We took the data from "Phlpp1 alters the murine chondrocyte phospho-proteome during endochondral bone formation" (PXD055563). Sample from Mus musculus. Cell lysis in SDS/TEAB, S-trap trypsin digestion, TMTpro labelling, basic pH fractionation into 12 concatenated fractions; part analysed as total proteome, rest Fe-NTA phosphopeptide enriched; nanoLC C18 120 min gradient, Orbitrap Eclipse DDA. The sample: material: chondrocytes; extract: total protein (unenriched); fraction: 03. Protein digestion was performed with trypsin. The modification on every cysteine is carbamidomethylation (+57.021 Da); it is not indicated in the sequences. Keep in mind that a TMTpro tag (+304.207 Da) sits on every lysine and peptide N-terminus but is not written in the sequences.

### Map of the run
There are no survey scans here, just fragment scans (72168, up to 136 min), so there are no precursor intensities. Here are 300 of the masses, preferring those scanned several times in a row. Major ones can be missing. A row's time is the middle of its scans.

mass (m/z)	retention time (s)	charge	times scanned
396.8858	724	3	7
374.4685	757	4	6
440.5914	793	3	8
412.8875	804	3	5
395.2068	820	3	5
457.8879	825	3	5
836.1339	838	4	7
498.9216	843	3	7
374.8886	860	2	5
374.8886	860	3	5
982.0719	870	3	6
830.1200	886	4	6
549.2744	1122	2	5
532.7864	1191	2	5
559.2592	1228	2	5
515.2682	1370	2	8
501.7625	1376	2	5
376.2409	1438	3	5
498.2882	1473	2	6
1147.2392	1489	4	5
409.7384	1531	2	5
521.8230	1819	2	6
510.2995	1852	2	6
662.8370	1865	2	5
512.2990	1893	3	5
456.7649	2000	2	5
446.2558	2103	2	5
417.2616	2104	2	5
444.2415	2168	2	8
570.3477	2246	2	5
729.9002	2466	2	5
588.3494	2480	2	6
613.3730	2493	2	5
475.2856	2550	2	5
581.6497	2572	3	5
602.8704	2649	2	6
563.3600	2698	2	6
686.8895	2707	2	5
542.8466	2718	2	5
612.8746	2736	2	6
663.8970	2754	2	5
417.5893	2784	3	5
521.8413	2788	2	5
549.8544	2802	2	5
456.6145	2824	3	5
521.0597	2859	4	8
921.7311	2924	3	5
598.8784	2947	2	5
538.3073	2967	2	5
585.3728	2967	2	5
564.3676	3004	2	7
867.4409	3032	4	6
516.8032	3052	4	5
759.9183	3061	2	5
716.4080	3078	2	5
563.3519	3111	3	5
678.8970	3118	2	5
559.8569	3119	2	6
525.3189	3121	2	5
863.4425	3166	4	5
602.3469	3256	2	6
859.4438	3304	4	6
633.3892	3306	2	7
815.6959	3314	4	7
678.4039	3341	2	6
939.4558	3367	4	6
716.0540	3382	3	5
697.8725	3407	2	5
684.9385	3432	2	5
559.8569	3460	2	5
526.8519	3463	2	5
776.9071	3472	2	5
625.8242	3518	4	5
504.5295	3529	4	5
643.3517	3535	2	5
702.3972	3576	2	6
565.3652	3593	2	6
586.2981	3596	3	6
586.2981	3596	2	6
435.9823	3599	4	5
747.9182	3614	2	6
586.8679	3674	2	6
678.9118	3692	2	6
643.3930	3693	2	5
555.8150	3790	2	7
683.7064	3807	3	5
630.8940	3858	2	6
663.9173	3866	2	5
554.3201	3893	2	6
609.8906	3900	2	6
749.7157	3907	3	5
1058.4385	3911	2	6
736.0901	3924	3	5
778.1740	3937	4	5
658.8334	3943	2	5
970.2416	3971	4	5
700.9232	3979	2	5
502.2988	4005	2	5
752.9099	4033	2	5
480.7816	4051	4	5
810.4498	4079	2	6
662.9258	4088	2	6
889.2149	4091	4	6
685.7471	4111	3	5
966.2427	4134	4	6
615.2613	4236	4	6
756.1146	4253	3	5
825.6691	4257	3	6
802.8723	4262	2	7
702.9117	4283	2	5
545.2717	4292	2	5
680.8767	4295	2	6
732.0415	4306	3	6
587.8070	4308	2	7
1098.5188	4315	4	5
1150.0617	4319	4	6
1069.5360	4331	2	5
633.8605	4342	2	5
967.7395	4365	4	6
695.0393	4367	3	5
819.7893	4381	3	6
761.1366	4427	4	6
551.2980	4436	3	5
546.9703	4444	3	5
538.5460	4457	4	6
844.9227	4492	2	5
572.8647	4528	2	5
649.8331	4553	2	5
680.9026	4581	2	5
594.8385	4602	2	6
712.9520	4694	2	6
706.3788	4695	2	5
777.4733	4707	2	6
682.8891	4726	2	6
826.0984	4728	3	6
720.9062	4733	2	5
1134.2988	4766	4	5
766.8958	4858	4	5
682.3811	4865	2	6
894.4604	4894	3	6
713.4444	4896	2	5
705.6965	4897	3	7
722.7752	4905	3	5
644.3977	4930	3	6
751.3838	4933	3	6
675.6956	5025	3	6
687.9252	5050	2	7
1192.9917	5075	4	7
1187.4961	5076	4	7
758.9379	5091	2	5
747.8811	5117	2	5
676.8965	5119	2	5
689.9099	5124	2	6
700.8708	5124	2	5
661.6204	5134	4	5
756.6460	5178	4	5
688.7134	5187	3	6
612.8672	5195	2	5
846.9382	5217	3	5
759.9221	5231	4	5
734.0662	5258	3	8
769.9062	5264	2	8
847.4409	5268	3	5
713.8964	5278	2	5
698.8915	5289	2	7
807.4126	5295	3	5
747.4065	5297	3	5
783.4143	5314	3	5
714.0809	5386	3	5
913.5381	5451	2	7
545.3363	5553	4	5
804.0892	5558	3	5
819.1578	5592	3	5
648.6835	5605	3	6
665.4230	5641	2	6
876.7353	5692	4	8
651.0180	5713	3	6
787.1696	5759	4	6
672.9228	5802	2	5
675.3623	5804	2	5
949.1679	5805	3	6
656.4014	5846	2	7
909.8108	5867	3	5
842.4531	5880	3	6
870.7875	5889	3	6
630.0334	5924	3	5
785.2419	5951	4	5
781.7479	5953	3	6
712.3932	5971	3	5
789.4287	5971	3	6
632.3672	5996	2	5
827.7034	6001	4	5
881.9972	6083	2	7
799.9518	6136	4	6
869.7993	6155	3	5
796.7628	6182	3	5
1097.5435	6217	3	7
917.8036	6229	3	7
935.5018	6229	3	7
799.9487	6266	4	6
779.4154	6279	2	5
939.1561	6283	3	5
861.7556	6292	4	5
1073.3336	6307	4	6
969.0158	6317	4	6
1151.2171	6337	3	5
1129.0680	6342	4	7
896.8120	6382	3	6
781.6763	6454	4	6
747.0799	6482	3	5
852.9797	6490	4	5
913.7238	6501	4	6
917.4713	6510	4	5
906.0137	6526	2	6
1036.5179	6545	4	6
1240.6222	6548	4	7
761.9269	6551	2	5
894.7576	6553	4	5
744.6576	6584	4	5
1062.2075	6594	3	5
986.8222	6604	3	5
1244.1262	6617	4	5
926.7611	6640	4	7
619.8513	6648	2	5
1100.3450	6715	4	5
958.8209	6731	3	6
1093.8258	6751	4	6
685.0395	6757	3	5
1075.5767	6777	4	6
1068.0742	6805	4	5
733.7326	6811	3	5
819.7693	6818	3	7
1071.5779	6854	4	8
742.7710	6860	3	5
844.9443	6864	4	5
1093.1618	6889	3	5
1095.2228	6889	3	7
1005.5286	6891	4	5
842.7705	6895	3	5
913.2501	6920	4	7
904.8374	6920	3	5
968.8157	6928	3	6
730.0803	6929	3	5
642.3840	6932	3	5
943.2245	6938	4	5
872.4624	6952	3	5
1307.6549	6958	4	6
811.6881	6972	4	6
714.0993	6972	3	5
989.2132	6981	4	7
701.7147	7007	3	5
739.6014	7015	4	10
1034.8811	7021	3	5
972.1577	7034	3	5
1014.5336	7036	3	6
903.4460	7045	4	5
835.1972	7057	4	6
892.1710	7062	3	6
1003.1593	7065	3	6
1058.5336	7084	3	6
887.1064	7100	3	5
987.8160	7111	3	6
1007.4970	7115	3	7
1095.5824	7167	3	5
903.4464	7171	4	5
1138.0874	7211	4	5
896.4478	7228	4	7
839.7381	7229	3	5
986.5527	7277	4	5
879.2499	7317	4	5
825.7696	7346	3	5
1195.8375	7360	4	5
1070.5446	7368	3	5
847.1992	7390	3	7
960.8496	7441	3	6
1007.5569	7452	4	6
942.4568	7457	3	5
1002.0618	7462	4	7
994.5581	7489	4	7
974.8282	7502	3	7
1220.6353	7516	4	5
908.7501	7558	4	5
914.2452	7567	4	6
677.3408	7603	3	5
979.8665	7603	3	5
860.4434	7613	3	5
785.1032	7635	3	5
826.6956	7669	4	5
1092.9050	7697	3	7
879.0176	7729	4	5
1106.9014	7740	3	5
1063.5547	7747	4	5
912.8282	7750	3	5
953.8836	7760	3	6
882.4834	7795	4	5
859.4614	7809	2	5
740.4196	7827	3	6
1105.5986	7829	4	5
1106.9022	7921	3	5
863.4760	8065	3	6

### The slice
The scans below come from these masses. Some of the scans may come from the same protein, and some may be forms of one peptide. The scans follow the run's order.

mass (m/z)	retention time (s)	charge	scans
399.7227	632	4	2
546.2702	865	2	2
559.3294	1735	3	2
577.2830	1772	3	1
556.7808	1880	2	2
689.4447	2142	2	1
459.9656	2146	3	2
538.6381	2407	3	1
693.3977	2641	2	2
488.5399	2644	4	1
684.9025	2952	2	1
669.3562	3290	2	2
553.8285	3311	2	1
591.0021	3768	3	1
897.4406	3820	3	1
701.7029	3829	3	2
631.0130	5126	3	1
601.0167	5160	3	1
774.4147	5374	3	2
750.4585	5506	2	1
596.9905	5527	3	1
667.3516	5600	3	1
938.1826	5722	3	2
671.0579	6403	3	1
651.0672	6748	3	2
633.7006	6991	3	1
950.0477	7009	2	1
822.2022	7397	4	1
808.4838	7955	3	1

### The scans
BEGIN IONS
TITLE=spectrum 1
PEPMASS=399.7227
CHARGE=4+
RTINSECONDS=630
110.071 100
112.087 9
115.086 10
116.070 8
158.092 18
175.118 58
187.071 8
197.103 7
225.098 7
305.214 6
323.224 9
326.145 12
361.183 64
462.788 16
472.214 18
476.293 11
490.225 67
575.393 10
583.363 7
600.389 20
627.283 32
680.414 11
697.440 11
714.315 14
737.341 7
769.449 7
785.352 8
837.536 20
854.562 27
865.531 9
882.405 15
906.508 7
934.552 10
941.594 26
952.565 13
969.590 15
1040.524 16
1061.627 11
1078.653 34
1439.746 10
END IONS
Peak annotations: 175.118 -> y1 +R; 361.183 -> y3 +GE; 490.225 -> y4 +E; 627.283 -> y5 +H; 714.315 -> y6 +S; 785.352 -> y7 +A; 882.405 -> y8 +P; 969.590 -> b6; 158.092 -> y1-NH3; 472.214 -> y4-H2O; 600.389 -> b2-NH3; 697.440 -> b3-NH3; 865.531 -> b5-NH3; 952.565 -> b6-NH3; 476.293 -> b6-H2O 2+; 941.594 -> a6; 187.071 -> internal-EG; 197.103 -> internal-SH-CO; 225.098 -> internal-SH; 110.071 -> Imm-H; 112.087 -> Imm-R-NH3; 305.214 -> tag ion
Rank 1: RRPPASHEGER, firm
Protein: Protein PRRC2A (Prrc2a, Q7TSC1)

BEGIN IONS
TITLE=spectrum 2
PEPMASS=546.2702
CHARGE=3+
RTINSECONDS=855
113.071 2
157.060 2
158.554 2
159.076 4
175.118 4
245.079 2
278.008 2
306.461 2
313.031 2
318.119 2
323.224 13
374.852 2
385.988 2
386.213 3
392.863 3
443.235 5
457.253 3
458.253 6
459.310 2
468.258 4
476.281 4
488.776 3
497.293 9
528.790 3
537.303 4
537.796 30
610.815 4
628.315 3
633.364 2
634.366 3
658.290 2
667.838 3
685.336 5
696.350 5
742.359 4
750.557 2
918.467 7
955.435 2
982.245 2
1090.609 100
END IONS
Peak annotations: 175.118 -> y1 +R; 386.213 -> y4 +PGG; 443.235 -> y5 +G; 628.315 -> y8 +GGA; 685.336 -> y9 +G; 742.359 -> y10 +G; 955.435 -> y13-H2O
Rank 1: TGSGGGSSGGGGAGPGGR, good
Protein: Protein PRRC2A (Prrc2a, Q7TSC1)

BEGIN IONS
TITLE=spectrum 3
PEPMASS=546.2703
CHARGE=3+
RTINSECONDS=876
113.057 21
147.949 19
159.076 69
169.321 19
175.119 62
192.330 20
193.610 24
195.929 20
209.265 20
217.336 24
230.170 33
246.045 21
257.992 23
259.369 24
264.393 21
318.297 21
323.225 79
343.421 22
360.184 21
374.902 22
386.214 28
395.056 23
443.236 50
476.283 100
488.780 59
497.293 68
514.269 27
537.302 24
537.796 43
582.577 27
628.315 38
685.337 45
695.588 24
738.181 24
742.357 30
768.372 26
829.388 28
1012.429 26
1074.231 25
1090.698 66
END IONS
The same precursor as scan 2 and at about the same time. Recurring here: scan 2's y1, y4, y5, y8, y9 and y10.
Peak annotations: 175.119 -> y1 +R; 386.214 -> y4 +PGG; 193.610 -> y4 2+; 443.236 -> y5 +G; 514.269 -> y6 +A; 628.315 -> y8 +GG; 685.337 -> y9 +G; 742.357 -> y10 +G; 829.388 -> y11 +S
Rank 1: TGSGGGSSGGGGAGPGGR, good
Protein: Protein PRRC2A (Prrc2a, Q7TSC1)

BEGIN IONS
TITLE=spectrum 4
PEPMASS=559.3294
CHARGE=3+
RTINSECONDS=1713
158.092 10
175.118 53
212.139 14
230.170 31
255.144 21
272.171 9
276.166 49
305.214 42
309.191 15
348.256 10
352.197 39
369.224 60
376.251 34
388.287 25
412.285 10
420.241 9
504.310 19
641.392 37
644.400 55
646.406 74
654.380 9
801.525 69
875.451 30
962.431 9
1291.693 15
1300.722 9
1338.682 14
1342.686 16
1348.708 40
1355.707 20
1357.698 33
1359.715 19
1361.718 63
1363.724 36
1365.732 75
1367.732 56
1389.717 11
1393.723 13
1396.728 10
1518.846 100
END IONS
Peak annotations: 175.118 -> y1 +R; 272.171 -> y2 +P; 369.224 -> y3 +P; 801.525 -> y4 +K; 1300.722 -> y8; 376.251 -> b1 +A; 504.310 -> b2 +Q; 875.451 -> b5 +QQD; 654.380 -> b6 2+ +K; 158.092 -> y1-NH3; 255.144 -> y2-NH3; 352.197 -> y3-NH3; 348.256 -> a1; 305.214 -> tag ion
Rank 1: AQQQDKPPR, firm
Protein: Protein PRRC2A (Prrc2a, Q7TSC1)

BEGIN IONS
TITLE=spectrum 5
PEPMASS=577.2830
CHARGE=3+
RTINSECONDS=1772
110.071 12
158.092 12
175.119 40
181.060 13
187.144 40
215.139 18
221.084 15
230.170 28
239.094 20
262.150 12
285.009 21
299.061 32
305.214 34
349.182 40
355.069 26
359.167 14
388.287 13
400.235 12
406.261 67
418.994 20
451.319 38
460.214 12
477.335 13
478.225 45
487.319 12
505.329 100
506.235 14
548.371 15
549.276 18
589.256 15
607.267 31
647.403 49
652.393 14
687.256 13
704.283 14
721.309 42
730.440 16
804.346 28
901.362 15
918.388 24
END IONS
Peak annotations: 175.119 -> y1 +R; 262.150 -> y2 +S; 349.182 -> y3 +S; 478.225 -> y4 +E; 607.267 -> y5 +E; 721.309 -> y6 +N; 406.261 -> b1 +T; 505.329 -> b2 +V; 647.403 -> b4 +AA; 158.092 -> y1-NH3; 460.214 -> y4-H2O; 589.256 -> y5-H2O; 704.283 -> y6-NH3; 804.346 -> y7-CH4SO; 918.388 -> y8-CH4SO; 487.319 -> b2-H2O; 730.440 -> b5-H2O; 477.335 -> a2; 548.371 -> a3; 305.214 -> tag ion
Rank 1: TVAATNM[Oxidation]NEESSR, firm
Protein: Kinesin family member 13B (Kif13b, A0A286YCV9)

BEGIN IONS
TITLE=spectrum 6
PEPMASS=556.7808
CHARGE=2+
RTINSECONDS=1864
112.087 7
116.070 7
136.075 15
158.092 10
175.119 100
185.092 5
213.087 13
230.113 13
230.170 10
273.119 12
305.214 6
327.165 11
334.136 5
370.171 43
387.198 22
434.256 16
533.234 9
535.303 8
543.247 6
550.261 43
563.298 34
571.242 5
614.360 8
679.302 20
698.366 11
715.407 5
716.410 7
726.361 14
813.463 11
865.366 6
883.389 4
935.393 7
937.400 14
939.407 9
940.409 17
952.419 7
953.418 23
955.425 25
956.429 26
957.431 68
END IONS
Peak annotations: no ion series assigned
Rank 1: none found

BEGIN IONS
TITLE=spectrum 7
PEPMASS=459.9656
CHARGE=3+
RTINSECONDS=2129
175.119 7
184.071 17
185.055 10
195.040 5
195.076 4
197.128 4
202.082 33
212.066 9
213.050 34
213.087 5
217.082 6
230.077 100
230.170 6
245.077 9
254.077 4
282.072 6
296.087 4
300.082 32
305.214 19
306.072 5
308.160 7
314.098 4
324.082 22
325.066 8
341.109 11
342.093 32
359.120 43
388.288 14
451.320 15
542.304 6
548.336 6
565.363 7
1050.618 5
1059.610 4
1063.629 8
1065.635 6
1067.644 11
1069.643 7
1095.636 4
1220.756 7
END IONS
Peak annotations: 175.119 -> y1 +R; 542.304 -> y5; 305.214 -> tag ion
Rank 1: KVPAAQR, good
Protein: Heterochromatin protein 1-binding protein 3 (Hp1bp3, Q3TEA8)

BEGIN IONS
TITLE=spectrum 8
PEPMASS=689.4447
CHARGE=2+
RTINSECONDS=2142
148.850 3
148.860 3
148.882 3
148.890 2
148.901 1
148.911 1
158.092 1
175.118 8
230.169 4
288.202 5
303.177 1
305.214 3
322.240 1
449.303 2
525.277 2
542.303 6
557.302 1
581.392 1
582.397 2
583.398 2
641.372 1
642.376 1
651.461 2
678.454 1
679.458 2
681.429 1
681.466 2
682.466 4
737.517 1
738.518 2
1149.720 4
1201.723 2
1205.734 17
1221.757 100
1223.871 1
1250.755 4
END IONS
Peak annotations: 175.118 -> y1 +R; 303.177 -> y2 +Q; 542.303 -> y5 +PAA; 641.372 -> y6 +V; 737.517 -> b1 +K; 158.092 -> y1-NH3; 525.277 -> y5-NH3; 305.214 -> tag ion
Rank 1: KVPAAQR, good
Protein: Heterochromatin protein 1-binding protein 3 (Hp1bp3, Q3TEA8)

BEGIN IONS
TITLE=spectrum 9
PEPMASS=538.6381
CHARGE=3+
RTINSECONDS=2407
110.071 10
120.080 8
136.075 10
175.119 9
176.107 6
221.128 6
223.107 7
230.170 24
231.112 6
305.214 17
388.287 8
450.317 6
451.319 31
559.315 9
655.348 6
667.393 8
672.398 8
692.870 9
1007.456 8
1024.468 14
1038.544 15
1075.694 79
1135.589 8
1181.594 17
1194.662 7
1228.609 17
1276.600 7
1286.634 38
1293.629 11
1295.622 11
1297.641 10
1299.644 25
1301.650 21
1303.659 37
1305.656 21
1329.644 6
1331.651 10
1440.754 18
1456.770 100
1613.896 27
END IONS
Peak annotations: 451.319 -> y1 +K; 667.393 -> y3 +SE; 1038.544 -> y6 +LEE; 1194.662 -> y7 +R; 559.315 -> b2-NH3; 672.398 -> b3-NH3; 1613.896 -> prec; 305.214 -> tag ion
Rank 1: DRLEESEK, good
Protein: Kinesin family member 13B (Kif13b, A0A286YCV9)

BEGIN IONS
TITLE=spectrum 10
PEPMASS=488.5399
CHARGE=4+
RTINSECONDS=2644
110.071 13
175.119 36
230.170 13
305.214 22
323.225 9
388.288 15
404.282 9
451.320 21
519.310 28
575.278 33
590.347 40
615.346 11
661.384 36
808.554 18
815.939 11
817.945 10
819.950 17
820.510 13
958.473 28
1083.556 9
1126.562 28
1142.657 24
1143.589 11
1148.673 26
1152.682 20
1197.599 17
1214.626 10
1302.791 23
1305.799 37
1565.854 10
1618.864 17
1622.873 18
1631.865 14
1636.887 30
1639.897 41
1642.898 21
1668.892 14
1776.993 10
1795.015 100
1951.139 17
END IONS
Peak annotations: 175.119 -> y1 +R; 575.278 -> y5; 1143.589 -> y10; 1214.626 -> y11 +A; 808.554 -> b2 +KA; 958.473 -> y8-NH3; 1126.562 -> y10-NH3; 1197.599 -> y11-NH3; 1951.139 -> prec; 305.214 -> tag ion
Rank 1: KAPAPFRPSSER, good
Protein: 182 kDa tankyrase-1-binding protein (Tnks1bp1, P58871)

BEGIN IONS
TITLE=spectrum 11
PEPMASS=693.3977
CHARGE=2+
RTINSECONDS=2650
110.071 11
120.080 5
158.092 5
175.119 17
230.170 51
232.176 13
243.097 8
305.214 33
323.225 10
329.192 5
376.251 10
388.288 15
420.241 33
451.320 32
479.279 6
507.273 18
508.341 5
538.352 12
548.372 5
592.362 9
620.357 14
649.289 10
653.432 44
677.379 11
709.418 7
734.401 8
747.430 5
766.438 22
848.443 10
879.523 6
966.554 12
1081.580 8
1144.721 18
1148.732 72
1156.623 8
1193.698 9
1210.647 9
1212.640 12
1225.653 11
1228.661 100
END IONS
Peak annotations: 451.320 -> y1 +K; 538.352 -> y2 +S; 709.418 -> y4 +GN; 766.438 -> y5 +G; 879.523 -> y6 +L; 966.554 -> y7 +S; 420.241 -> b1 +D; 507.273 -> b2 +S; 620.357 -> b3 +L; 677.379 -> b4 +G; 734.401 -> b5 +G; 848.443 -> b6 +N; 479.279 -> a2; 592.362 -> a3; 305.214 -> tag ion
Rank 1: DSLGGNSK, firm
Protein: Kinesin family member 13B (Kif13b, A0A286YCV9) (or a close relative)

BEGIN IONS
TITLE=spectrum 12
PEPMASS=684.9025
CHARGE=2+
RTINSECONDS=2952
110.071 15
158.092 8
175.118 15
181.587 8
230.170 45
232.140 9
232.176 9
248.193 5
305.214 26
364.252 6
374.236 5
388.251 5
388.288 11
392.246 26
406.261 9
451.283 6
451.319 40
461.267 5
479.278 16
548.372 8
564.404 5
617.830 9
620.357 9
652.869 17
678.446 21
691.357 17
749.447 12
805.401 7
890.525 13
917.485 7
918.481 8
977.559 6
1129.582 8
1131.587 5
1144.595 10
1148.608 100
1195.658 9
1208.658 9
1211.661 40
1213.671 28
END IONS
Peak annotations: 451.319 -> y1 +K; 564.404 -> y2 +L; 678.446 -> y4 +GG; 890.525 -> y6 +PD; 977.559 -> y7 +S; 392.246 -> b1 +S; 479.278 -> b2 +S; 691.357 -> b4 +PD; 805.401 -> b6 +GG; 918.481 -> b7 +L; 461.267 -> b2-H2O; 364.252 -> a1; 451.283 -> a2; 305.214 -> tag ion
Rank 1: SSPDGGLK, firm
Protein: Protein PRRC2A (Prrc2a, Q7TSC1)

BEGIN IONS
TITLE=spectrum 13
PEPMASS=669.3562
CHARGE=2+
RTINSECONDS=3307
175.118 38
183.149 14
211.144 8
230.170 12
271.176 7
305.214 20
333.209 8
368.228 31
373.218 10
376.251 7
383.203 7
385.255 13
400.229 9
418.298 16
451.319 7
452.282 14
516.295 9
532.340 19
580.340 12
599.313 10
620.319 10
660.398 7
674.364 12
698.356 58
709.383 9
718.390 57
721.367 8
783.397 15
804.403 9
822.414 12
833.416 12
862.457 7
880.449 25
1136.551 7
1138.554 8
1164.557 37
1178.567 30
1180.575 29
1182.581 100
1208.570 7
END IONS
Peak annotations: 175.118 -> y1 +R; 385.255 -> y3 +PI; 516.295 -> y4 +M; 718.390 -> y6 +TT; 833.416 -> y7 +D; 376.251 -> b1 +A; 620.319 -> b3 +ED; 721.367 -> b4 +T; 822.414 -> b5 +T; 271.176 -> y2-NH3; 368.228 -> y3-NH3; 804.403 -> b5-H2O; 305.214 -> tag ion
Rank 1: AEDTTMPIR, firm
Protein: Heterochromatin protein 1-binding protein 3 (Hp1bp3, Q3TEA8)
Probable co-eluting peptide: FQEQECPPSPEPTR [z=3] - 373.218 -> y3; 580.340 -> b2; 599.313 -> y5; 709.383 -> b3; 783.397 -> y7; 880.449 -> y8

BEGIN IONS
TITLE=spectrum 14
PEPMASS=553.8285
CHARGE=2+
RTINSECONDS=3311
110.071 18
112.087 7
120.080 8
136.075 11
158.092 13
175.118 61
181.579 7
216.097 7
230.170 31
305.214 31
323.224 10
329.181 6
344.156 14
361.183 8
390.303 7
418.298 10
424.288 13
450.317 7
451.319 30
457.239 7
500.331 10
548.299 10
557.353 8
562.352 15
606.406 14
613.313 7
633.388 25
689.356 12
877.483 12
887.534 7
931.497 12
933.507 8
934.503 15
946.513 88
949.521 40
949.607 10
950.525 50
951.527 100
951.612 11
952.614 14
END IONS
Peak annotations: 175.118 -> y1 +R; 361.183 -> y3 +GE; 689.356 -> y7; 418.298 -> b1 +L; 562.352 -> b3 +SG; 633.388 -> b4 +A; 158.092 -> y1-NH3; 344.156 -> y3-NH3; 457.239 -> y4-NH3; 390.303 -> a1; 216.097 -> internal-SGA; 329.181 -> internal-SGAI; 112.087 -> Imm-R-NH3; 305.214 -> tag ion
Rank 1: LSGAIGER, fair
Protein: Kinesin family member 13B (Kif13b, A0A286YCV9), if the peptide is right

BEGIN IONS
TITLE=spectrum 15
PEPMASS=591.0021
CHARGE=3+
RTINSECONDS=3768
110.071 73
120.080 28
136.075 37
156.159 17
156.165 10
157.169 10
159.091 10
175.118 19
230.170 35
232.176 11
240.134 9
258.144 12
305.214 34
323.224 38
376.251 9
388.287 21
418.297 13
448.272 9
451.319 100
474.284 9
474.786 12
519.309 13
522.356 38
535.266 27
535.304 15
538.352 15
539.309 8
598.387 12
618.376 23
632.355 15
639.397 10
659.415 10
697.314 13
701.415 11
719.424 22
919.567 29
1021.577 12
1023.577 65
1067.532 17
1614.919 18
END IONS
Peak annotations: 451.319 -> y1 +K; 538.352 -> y2 +S; 639.397 -> y3 +T; 535.304 -> b2 +ET; 632.355 -> b3 +P; 1023.577 -> y7-H2O; 240.134 -> internal-PAA; 305.214 -> tag ion
Rank 1: ETPPAALM[Oxidation]TSK selected as M+1, good; or ETPP[Oxidation]AALMTSK selected as M+1, speculative
Same sequence; the site is what is uncertain.
Protein: Protein PRRC2A (Prrc2a, Q7TSC1)

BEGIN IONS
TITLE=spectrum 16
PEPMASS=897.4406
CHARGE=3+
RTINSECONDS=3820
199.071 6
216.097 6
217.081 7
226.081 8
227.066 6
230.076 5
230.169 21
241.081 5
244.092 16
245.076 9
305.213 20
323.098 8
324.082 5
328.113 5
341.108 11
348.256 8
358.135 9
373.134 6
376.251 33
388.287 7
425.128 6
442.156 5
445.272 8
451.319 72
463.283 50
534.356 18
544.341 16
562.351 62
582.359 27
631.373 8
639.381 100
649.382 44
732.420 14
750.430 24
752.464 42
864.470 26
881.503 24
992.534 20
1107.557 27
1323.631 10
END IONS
Peak annotations: 451.319 -> y1 +K; 582.359 -> y2 +M; 639.381 -> y3 +G; 752.464 -> y4 +L; 881.503 -> y5 +E; 376.251 -> b1 +A; 463.283 -> b2 +S; 562.351 -> b3 +V; 649.382 -> b4 +S; 750.430 -> b5 +T; 864.470 -> b6 +N; 992.534 -> b7 +Q; 1107.557 -> b8 +D; 1323.631 -> b10 +TD; 445.272 -> b2-H2O; 544.341 -> b3-H2O; 631.373 -> b4-H2O; 732.420 -> b5-H2O; 348.256 -> a1; 534.356 -> a3; 199.071 -> internal-DT-H2O; 216.097 -> internal-TN; 217.081 -> internal-DT; 227.066 -> internal-DE-H2O; 230.076 -> internal-ND; 244.092 -> internal-QD; 245.076 -> internal-DE; 358.135 -> internal-NQD; 373.134 -> internal-DQE; 305.213 -> tag ion
Rank 1: ASVSTNQDTDENDQELGMK, firm
Protein: 182 kDa tankyrase-1-binding protein (Tnks1bp1, P58871)

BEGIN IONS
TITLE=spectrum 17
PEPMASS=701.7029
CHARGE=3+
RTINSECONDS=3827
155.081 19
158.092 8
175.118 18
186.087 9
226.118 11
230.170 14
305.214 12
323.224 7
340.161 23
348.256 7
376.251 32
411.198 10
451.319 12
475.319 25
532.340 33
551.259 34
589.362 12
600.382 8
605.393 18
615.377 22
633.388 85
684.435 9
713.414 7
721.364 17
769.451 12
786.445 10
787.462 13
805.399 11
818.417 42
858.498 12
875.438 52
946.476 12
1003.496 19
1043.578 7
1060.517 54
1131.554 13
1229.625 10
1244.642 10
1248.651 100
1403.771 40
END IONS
Peak annotations: 175.118 -> y1 +R; 551.259 -> y5; 721.364 -> y7 +GI; 818.417 -> y8 +P; 875.438 -> y9 +G; 946.476 -> y10 +A; 1003.496 -> y11 +G; 1060.517 -> y12 +G; 1131.554 -> y13 +A; 376.251 -> b1 +A; 475.319 -> b2 +V; 532.340 -> b3 +G; 633.388 -> b4 +T; 787.462 -> b6 +PG; 858.498 -> b7 +A; 1043.578 -> b9 +NA; 158.092 -> y1-NH3; 615.377 -> b4-H2O; 769.451 -> b6-H2O; 348.256 -> a1; 605.393 -> a4; 155.081 -> internal-PG; 186.087 -> internal-AN; 226.118 -> internal-PGA; 340.161 -> internal-PGAN; 411.198 -> internal-PGANA; 305.214 -> tag ion
Rank 1: AVGTPGANAGGAGPGISAMSR, firm
Protein: Protein PRRC2A (Prrc2a, Q7TSC1)

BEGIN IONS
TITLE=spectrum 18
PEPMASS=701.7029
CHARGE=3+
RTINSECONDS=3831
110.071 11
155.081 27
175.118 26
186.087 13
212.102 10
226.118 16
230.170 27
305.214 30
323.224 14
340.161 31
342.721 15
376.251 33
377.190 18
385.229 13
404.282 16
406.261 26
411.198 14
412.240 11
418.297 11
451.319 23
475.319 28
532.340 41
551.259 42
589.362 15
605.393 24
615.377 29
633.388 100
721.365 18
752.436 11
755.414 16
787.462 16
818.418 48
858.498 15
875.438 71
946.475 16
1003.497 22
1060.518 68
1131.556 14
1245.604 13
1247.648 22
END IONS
Same precursor as scan 17 and at about the same time. Shared peaks include scan 17's y5, y7, y8, y9, y10, y11, y12 and y13.
Peak annotations: 175.118 -> y1 +R; 551.259 -> y5; 721.365 -> y7 +GI; 818.418 -> y8 +P; 875.438 -> y9 +G; 946.475 -> y10 +A; 1003.497 -> y11 +G; 1060.518 -> y12 +G; 1131.556 -> y13 +A; 1245.604 -> y14 +N; 376.251 -> b1 +A; 475.319 -> b2 +V; 532.340 -> b3 +G; 633.388 -> b4 +T; 787.462 -> b6 +PG; 858.498 -> b7 +A; 615.377 -> b4-H2O; 605.393 -> a4; 155.081 -> internal-PG; 186.087 -> internal-AN; 212.102 -> internal-GPG; 226.118 -> internal-PGA; 340.161 -> internal-PGAN; 411.198 -> internal-PGANA; 305.214 -> tag ion
Rank 1: AVGTPGANAGGAGPGISAMSR, firm
Protein: Protein PRRC2A (Prrc2a, Q7TSC1)

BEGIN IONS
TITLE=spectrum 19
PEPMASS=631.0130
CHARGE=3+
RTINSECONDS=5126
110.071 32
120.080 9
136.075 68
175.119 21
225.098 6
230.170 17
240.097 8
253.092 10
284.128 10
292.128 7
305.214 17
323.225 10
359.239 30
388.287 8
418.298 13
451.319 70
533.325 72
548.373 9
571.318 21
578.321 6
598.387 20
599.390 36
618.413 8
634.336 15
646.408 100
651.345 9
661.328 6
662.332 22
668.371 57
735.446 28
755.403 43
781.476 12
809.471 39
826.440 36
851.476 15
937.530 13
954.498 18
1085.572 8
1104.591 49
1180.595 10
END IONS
Peak annotations: 175.119 -> y1 +R; 359.239 -> y3 +AL; 571.318 -> y5 +PD; 668.371 -> y6 +P; 755.403 -> y7 +S; 826.440 -> y8 +A; 954.498 -> y9 +Q; 418.298 -> b1 +I; 533.325 -> b2 +D; 646.408 -> b3 +L; 809.471 -> b4 +Y; 937.530 -> b5 +Q; 651.345 -> y6-NH3; 618.413 -> a3; 781.476 -> a4; 292.128 -> internal-YQ; 136.075 -> Imm-Y; 305.214 -> tag ion
Rank 1: IDLYQQASPPDALR, firm
Protein: Protein PRRC2A (Prrc2a, Q7TSC1)

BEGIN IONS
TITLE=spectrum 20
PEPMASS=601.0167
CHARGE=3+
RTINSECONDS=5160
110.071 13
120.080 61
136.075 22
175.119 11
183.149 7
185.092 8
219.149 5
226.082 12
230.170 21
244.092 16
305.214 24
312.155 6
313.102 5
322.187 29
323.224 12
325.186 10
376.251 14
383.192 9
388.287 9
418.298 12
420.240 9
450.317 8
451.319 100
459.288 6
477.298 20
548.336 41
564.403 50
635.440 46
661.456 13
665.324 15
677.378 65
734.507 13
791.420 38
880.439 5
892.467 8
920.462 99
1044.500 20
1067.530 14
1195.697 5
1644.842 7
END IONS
Peak annotations: 451.319 -> y1 +K; 564.403 -> y2 +L; 635.440 -> y3 +A; 734.507 -> y4 +V; 376.251 -> b1 +A; 477.298 -> b2 +T; 548.336 -> b3 +A; 677.378 -> b4 +E; 791.420 -> b5 +N; 920.462 -> b6 +E; 1067.530 -> b7 +F; 459.288 -> b2-H2O; 892.467 -> a6; 226.082 -> internal-EN-H2O; 244.092 -> internal-EN; 120.080 -> Imm-F; 305.214 -> tag ion
Rank 1: ATAENEFVALK, firm

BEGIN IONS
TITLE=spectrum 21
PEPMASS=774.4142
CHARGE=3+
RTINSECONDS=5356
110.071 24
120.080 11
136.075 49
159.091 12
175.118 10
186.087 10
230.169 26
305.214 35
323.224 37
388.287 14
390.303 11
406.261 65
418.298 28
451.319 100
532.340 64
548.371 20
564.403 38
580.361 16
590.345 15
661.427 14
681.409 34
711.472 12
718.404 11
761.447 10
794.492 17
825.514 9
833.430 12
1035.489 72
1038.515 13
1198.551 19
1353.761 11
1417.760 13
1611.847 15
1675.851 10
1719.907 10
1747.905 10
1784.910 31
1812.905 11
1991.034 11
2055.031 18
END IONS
Peak annotations: 451.319 -> y1 +K; 564.403 -> y2 +I; 711.472 -> y3 +F; 825.514 -> y4 +N; 406.261 -> b1 +T; 590.345 -> b3 +PS; 718.404 -> b4 +Q; 833.430 -> b5 +D; 1035.489 -> b7 +SD; 1198.551 -> b8 +Y; 186.087 -> internal-NA; 120.080 -> Imm-F; 136.075 -> Imm-Y; 305.214 -> tag ion
Rank 1: TPSQDSDYINANFIK, firm
Protein: Tyrosine-protein phosphatase non-receptor type 12 (Ptpn12, P35831)

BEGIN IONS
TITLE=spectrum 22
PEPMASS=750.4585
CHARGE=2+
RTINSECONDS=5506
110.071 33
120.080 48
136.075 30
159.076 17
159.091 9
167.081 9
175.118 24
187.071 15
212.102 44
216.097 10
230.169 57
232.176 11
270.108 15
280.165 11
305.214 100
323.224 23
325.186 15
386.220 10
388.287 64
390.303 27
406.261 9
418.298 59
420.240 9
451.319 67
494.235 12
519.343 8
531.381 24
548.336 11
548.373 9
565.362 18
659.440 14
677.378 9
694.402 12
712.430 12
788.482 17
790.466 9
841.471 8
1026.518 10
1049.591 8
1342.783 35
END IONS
Peak annotations: 451.319 -> y1 +K; 565.362 -> y2 +N; 712.430 -> y3 +F; 841.471 -> y4 +E; 418.298 -> b1 +L; 531.381 -> b2 +L; 659.440 -> b3 +Q; 788.482 -> b4 +E; 1049.591 -> b6 +FN; 548.336 -> y2-NH3; 390.303 -> a1; 120.080 -> Imm-F; 305.214 -> tag ion
Rank 1: LLQEFNK, firm
Protein: Histone-lysine N-methyltransferase EHMT2 (Ehmt2, Q9Z148)

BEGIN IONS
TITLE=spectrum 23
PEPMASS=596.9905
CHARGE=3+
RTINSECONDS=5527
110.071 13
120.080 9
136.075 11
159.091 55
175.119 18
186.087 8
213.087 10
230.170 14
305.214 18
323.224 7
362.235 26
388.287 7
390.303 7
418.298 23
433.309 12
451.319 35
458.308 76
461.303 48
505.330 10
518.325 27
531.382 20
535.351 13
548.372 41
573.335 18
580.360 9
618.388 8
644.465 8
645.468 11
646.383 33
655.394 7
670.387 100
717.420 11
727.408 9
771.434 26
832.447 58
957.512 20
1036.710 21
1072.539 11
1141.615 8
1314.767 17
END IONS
Peak annotations: 175.119 -> y1 +R; 458.308 -> y4 +LGL; 573.335 -> y5 +D; 670.387 -> y6 +P; 771.434 -> y7 +T; 957.512 -> y8 +W; 1072.539 -> y9 +D; 362.235 -> b1 +G; 461.303 -> b2 +V; 518.325 -> b3 +G; 646.383 -> b4 +Q; 717.420 -> b5 +A; 832.447 -> b6 +D; 433.309 -> a2; 618.388 -> a4; 186.087 -> internal-GQ; 213.087 -> internal-PD; 159.091 -> Imm-W; 305.214 -> tag ion
Rank 1: GVGQADWTPDLGLR, firm
Protein: 182 kDa tankyrase-1-binding protein (Tnks1bp1, P58871)

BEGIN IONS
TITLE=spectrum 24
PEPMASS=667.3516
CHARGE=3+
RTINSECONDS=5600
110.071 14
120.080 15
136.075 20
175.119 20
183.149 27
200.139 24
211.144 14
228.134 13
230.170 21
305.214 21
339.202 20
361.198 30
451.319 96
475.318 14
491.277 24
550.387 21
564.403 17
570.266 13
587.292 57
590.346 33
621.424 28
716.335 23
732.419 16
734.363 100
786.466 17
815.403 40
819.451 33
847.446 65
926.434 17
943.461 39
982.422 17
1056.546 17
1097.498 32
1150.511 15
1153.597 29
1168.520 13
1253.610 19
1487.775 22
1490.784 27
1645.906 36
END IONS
Peak annotations: 175.119 -> y1 +R; 361.198 -> y2 +W; 587.292 -> y4 +PE; 716.335 -> y5 +E; 815.403 -> y6 +V; 943.461 -> y7 +Q; 1056.546 -> y8 +L; 1153.597 -> y9 +P; 491.277 -> b2 +EG; 734.363 -> b5 +EGG; 847.446 -> b6 +L; 570.266 -> y4-NH3; 926.434 -> y7-NH3; 819.451 -> a6; 183.149 -> internal-LP-CO; 200.139 -> internal-QV-CO; 211.144 -> internal-LP; 228.134 -> internal-QV; 339.202 -> internal-PLQ; 305.214 -> tag ion
Rank 1: EGEGGLPLQVEPEWR, firm
Protein: Putative helicase MOV-10 (Mov10, P23249)

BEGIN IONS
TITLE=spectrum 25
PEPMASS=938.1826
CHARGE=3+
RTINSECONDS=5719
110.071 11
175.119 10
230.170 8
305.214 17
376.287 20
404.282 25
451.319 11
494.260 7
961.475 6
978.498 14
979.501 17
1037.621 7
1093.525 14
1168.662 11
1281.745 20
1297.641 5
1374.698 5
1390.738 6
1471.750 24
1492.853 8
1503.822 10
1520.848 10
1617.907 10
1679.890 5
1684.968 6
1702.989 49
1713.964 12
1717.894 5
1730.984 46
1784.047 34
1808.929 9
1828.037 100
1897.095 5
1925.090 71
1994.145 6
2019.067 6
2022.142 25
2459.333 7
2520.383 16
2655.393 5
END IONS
Peak annotations: 1520.848 -> b11; 1617.907 -> b12 +P; 1730.984 -> b13 +L; 1828.037 -> b14 +P; 1925.090 -> b15 +P; 2022.142 -> b16 +P; 1390.738 -> b10-NH3; 1503.822 -> b11-NH3; 1713.964 -> b13-NH3; 2459.333 -> b21-H2O; 1492.853 -> a11; 1702.989 -> a13; 1897.095 -> a15; 1994.145 -> a16; 305.214 -> tag ion
Rank 1: SRPPEERPPGLPLPPPPPSSSAVF, speculative
Protein: Protein PRRC2A (Prrc2a, Q7TSC1), if the peptide is right

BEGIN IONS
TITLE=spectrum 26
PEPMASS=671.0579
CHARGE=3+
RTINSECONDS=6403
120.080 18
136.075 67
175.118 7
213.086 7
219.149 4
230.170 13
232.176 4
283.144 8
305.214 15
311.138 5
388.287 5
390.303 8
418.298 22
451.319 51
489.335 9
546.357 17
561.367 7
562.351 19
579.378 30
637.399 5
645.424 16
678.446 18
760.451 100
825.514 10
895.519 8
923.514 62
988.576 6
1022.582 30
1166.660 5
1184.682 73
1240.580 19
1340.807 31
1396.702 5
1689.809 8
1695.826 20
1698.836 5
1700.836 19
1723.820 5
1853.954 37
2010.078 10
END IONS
Peak annotations: 451.319 -> y1 +K; 579.378 -> y2 +Q; 678.446 -> y3 +V; 825.514 -> y4 +F; 988.576 -> y5 +Y; 418.298 -> b1 +I; 489.335 -> b2 +A; 546.357 -> b3 +G; 645.424 -> b4 +V; 760.451 -> b5 +D; 923.514 -> b6 +Y; 1022.582 -> b7 +V; 561.367 -> y2-H2O; 562.351 -> y2-NH3; 390.303 -> a1; 895.519 -> a6; 283.144 -> internal-YF-CO; 311.138 -> internal-YF; 120.080 -> Imm-F; 136.075 -> Imm-Y; 305.214 -> tag ion
Rank 1: IAGVDYVYFVQK selected as M+1, firm
Protein: SEC14-like protein 1 (Sec14l1, A8Y5H7)

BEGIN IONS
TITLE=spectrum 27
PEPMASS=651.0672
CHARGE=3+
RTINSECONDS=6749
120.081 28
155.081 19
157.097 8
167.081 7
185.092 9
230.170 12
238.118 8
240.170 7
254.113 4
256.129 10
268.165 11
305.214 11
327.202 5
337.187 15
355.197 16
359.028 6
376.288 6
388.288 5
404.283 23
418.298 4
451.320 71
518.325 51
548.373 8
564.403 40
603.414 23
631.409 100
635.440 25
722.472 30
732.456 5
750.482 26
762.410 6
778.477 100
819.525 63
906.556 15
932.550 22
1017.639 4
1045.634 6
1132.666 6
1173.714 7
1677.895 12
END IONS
Peak annotations: 451.320 -> y1 +K; 564.403 -> y2 +L; 635.440 -> y3 +A; 722.472 -> y4 +S; 819.525 -> y5 +P; 906.556 -> y6 +S; 1173.714 -> y9 +PGL; 404.283 -> b1 +V; 518.325 -> b2 +N; 631.409 -> b3 +L; 778.477 -> b4 +F; 932.550 -> b6 +PG; 1045.634 -> b7 +L; 1132.666 -> b8 +S; 376.288 -> a1; 603.414 -> a3; 750.482 -> a4; 1017.639 -> a7; 155.081 -> internal-PG; 157.097 -> internal-SP-CO; 167.081 -> internal-SP-H2O; 185.092 -> internal-SP; 238.118 -> internal-PSA-H2O; 256.129 -> internal-PSA; 268.165 -> internal-PGL; 355.197 -> internal-PGLS; 120.081 -> Imm-F; 305.214 -> tag ion
Rank 1: VNLFPGLSPSALK, firm
Protein: 182 kDa tankyrase-1-binding protein (Tnks1bp1, P58871)

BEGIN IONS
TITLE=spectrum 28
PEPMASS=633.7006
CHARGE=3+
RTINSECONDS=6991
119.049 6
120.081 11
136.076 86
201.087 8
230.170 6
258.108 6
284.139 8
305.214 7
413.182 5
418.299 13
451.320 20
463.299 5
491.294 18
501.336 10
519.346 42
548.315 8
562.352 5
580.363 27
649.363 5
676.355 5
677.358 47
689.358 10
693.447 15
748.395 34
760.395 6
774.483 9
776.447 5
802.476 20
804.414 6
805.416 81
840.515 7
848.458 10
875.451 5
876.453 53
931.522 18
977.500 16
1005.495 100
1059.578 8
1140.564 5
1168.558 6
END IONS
Peak annotations: 451.320 -> y1 +K; 580.363 -> y2 +E; 693.447 -> y3 +L; 840.515 -> y4 +F; 418.299 -> b1 +L; 519.346 -> b2 +T; 802.476 -> b4 +PW; 931.522 -> b5 +E; 1059.578 -> b6 +Q; 562.352 -> y2-H2O; 501.336 -> b2-H2O; 774.483 -> a4; 413.182 -> internal-PWE; 120.081 -> Imm-F; 305.214 -> tag ion
Rank 1: LTPWEQFLEK, firm
Protein: ESF1 homolog (Esf1, Q3V1V3)

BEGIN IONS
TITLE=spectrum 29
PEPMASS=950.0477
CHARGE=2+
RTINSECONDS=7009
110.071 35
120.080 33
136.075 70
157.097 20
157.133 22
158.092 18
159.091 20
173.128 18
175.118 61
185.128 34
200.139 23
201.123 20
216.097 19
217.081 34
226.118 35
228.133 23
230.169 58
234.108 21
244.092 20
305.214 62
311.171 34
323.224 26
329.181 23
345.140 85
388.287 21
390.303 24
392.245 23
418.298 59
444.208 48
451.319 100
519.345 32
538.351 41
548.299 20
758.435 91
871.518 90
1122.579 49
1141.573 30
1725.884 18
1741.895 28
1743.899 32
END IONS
Same neutral mass as scan 28, in a different charge state and at about the same time. Recurring here: scan 28's b1, b2 and y1.
Peak annotations: 451.319 -> y1 +K; 418.298 -> b1 +L; 519.345 -> b2 +T; 390.303 -> a1; 120.080 -> Imm-F; 159.091 -> Imm-W; 305.214 -> tag ion
Rank 1: LTPWEQFLEK, good
Protein: ESF1 homolog (Esf1, Q3V1V3)

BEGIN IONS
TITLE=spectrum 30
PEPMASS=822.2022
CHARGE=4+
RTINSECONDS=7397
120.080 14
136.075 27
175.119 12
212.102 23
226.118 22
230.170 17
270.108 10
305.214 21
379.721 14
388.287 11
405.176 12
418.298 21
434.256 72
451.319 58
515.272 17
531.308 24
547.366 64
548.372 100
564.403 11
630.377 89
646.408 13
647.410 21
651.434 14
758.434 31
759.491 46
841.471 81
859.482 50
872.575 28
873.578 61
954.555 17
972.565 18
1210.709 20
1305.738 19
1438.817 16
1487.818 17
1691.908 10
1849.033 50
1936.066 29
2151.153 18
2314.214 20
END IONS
Peak annotations: 175.119 -> y1 +R; 1210.709 -> y7; 1438.817 -> y9 +LD; 1849.033 -> y13; 1936.066 -> y14 +S; 2151.153 -> y16 +SQ; 2314.214 -> y17 +Y; 434.256 -> b1 +E; 531.308 -> b2 +P; 630.377 -> b3 +V; 758.434 -> b4 +Q; 859.482 -> b5 +T; 972.565 -> b6 +L; 841.471 -> b5-H2O; 954.555 -> b6-H2O; 120.080 -> Imm-F; 136.075 -> Imm-Y; 305.214 -> tag ion
Rank 1: EPVQTLYSQSPALELDKFLEDVR, firm
Protein: Nuclear receptor-binding protein (Nrbp1, Q99J45)

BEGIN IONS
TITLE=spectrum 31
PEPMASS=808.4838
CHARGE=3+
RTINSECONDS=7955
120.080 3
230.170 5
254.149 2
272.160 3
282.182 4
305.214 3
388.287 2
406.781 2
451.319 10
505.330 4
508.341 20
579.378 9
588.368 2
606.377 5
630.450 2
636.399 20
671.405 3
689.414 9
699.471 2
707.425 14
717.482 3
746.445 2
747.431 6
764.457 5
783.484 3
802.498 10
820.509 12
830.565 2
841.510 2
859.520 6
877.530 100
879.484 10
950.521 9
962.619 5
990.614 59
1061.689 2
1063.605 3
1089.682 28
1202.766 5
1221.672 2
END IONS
Peak annotations: 451.319 -> y1 +K; 508.341 -> y2 +G; 579.378 -> y3 +A; 636.399 -> y4 +G; 764.457 -> y5 +Q; 879.484 -> y6 +D; 950.521 -> y7 +A; 1063.605 -> y8 +L; 1221.672 -> y10 +SA; 505.330 -> b2 +SL; 606.377 -> b3 +T; 707.425 -> b4 +T; 820.509 -> b5 +L; 877.530 -> b6 +G; 990.614 -> b7 +L; 1089.682 -> b8 +V; 1202.766 -> b9 +I; 747.431 -> y5-NH3; 588.368 -> b3-H2O; 689.414 -> b4-H2O; 802.498 -> b5-H2O; 859.520 -> b6-H2O; 962.619 -> a7; 1061.689 -> a8; 254.149 -> internal-TLG-H2O; 272.160 -> internal-TLG; 305.214 -> tag ion
Rank 1: SLTTLGLVISALADQGAGK, firm
Protein: Kinesin family member 13B (Kif13b, A0A286YCV9)

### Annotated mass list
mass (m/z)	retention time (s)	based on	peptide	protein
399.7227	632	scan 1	RRPPASHEGER	Prrc2a
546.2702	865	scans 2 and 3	TGSGGGSSGGGGAGPGGR	Prrc2a
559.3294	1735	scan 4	AQQQDKPPR	Prrc2a
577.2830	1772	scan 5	TVAATNM[Oxidation]NEESSR	Kif13b
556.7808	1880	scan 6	unlabelled	-
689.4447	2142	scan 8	KVPAAQR	Hp1bp3
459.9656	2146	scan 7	KVPAAQR	Hp1bp3
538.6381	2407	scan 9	DRLEESEK	Kif13b
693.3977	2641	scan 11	DSLGGNSK	Kif13b (or a close relative)
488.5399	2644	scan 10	KAPAPFRPSSER	Tnks1bp1
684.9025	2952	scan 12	SSPDGGLK	Prrc2a
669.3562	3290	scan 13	AEDTTMPIR	Hp1bp3
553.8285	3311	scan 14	LSGAIGER (uncertain)	Kif13b, if the peptide is right
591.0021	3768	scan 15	ETPPAALM[Oxidation]TSK selected as M+1 (site uncertain)	Prrc2a
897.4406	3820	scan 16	ASVSTNQDTDENDQELGMK	Tnks1bp1
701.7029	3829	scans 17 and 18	AVGTPGANAGGAGPGISAMSR	Prrc2a
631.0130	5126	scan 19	IDLYQQASPPDALR	Prrc2a
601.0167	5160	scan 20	ATAENEFVALK	-
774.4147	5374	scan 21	TPSQDSDYINANFIK	Ptpn12
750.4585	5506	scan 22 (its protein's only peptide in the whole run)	LLQEFNK	Ehmt2 (rests on one peptide)
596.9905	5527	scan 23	GVGQADWTPDLGLR	Tnks1bp1
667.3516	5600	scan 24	EGEGGLPLQVEPEWR	Mov10
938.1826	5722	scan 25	SRPPEERPPGLPLPPPPPSSSAVF (only a guess)	Prrc2a, if the peptide is right
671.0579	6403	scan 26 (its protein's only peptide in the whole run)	IAGVDYVYFVQK selected as M+1	Sec14l1 (rests on one peptide)
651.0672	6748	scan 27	VNLFPGLSPSALK	Tnks1bp1
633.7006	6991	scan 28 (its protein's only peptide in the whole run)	LTPWEQFLEK	Esf1 (rests on one peptide)
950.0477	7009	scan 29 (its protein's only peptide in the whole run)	LTPWEQFLEK	Esf1 (rests on one peptide)
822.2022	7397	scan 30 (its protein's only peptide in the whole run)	EPVQTLYSQSPALELDKFLEDVR	Nrbp1 (rests on one peptide)
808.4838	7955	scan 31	SLTTLGLVISALADQGAGK	Kif13b

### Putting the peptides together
- Scans 1, 2, 3, 4, 12, 15, 17, 18 and 19: 7 peptides of Protein PRRC2A (Prrc2a, Q7TSC1). These scans cover residues 1243-1251, 1335-1366, 1401-1418, 1666-1673, 1708-1718 and 2107-2120 of its 2158 residues. Scan 25 may belong here too.
- Scans 5, 9, 11 and 31: 4 peptides of Kinesin family member 13B (Kif13b, A0A286YCV9). These scans cover residues 209-221, 279-297, 316-323 and 395-402 of its 1847 residues. 1 of the peptides could also come from a close relative. Scan 14 may belong here too.
- Scans 7, 8 and 13: 2 peptides of Heterochromatin protein 1-binding protein 3 (Hp1bp3, Q3TEA8). These scans cover residues 34-42 and 483-489 of its 554 residues.
- Scans 10, 16, 23 and 27: 4 peptides of 182 kDa tankyrase-1-binding protein (Tnks1bp1, P58871). These scans cover residues 144-155, 886-904, 1268-1281 and 1636-1648 of its 1720 residues.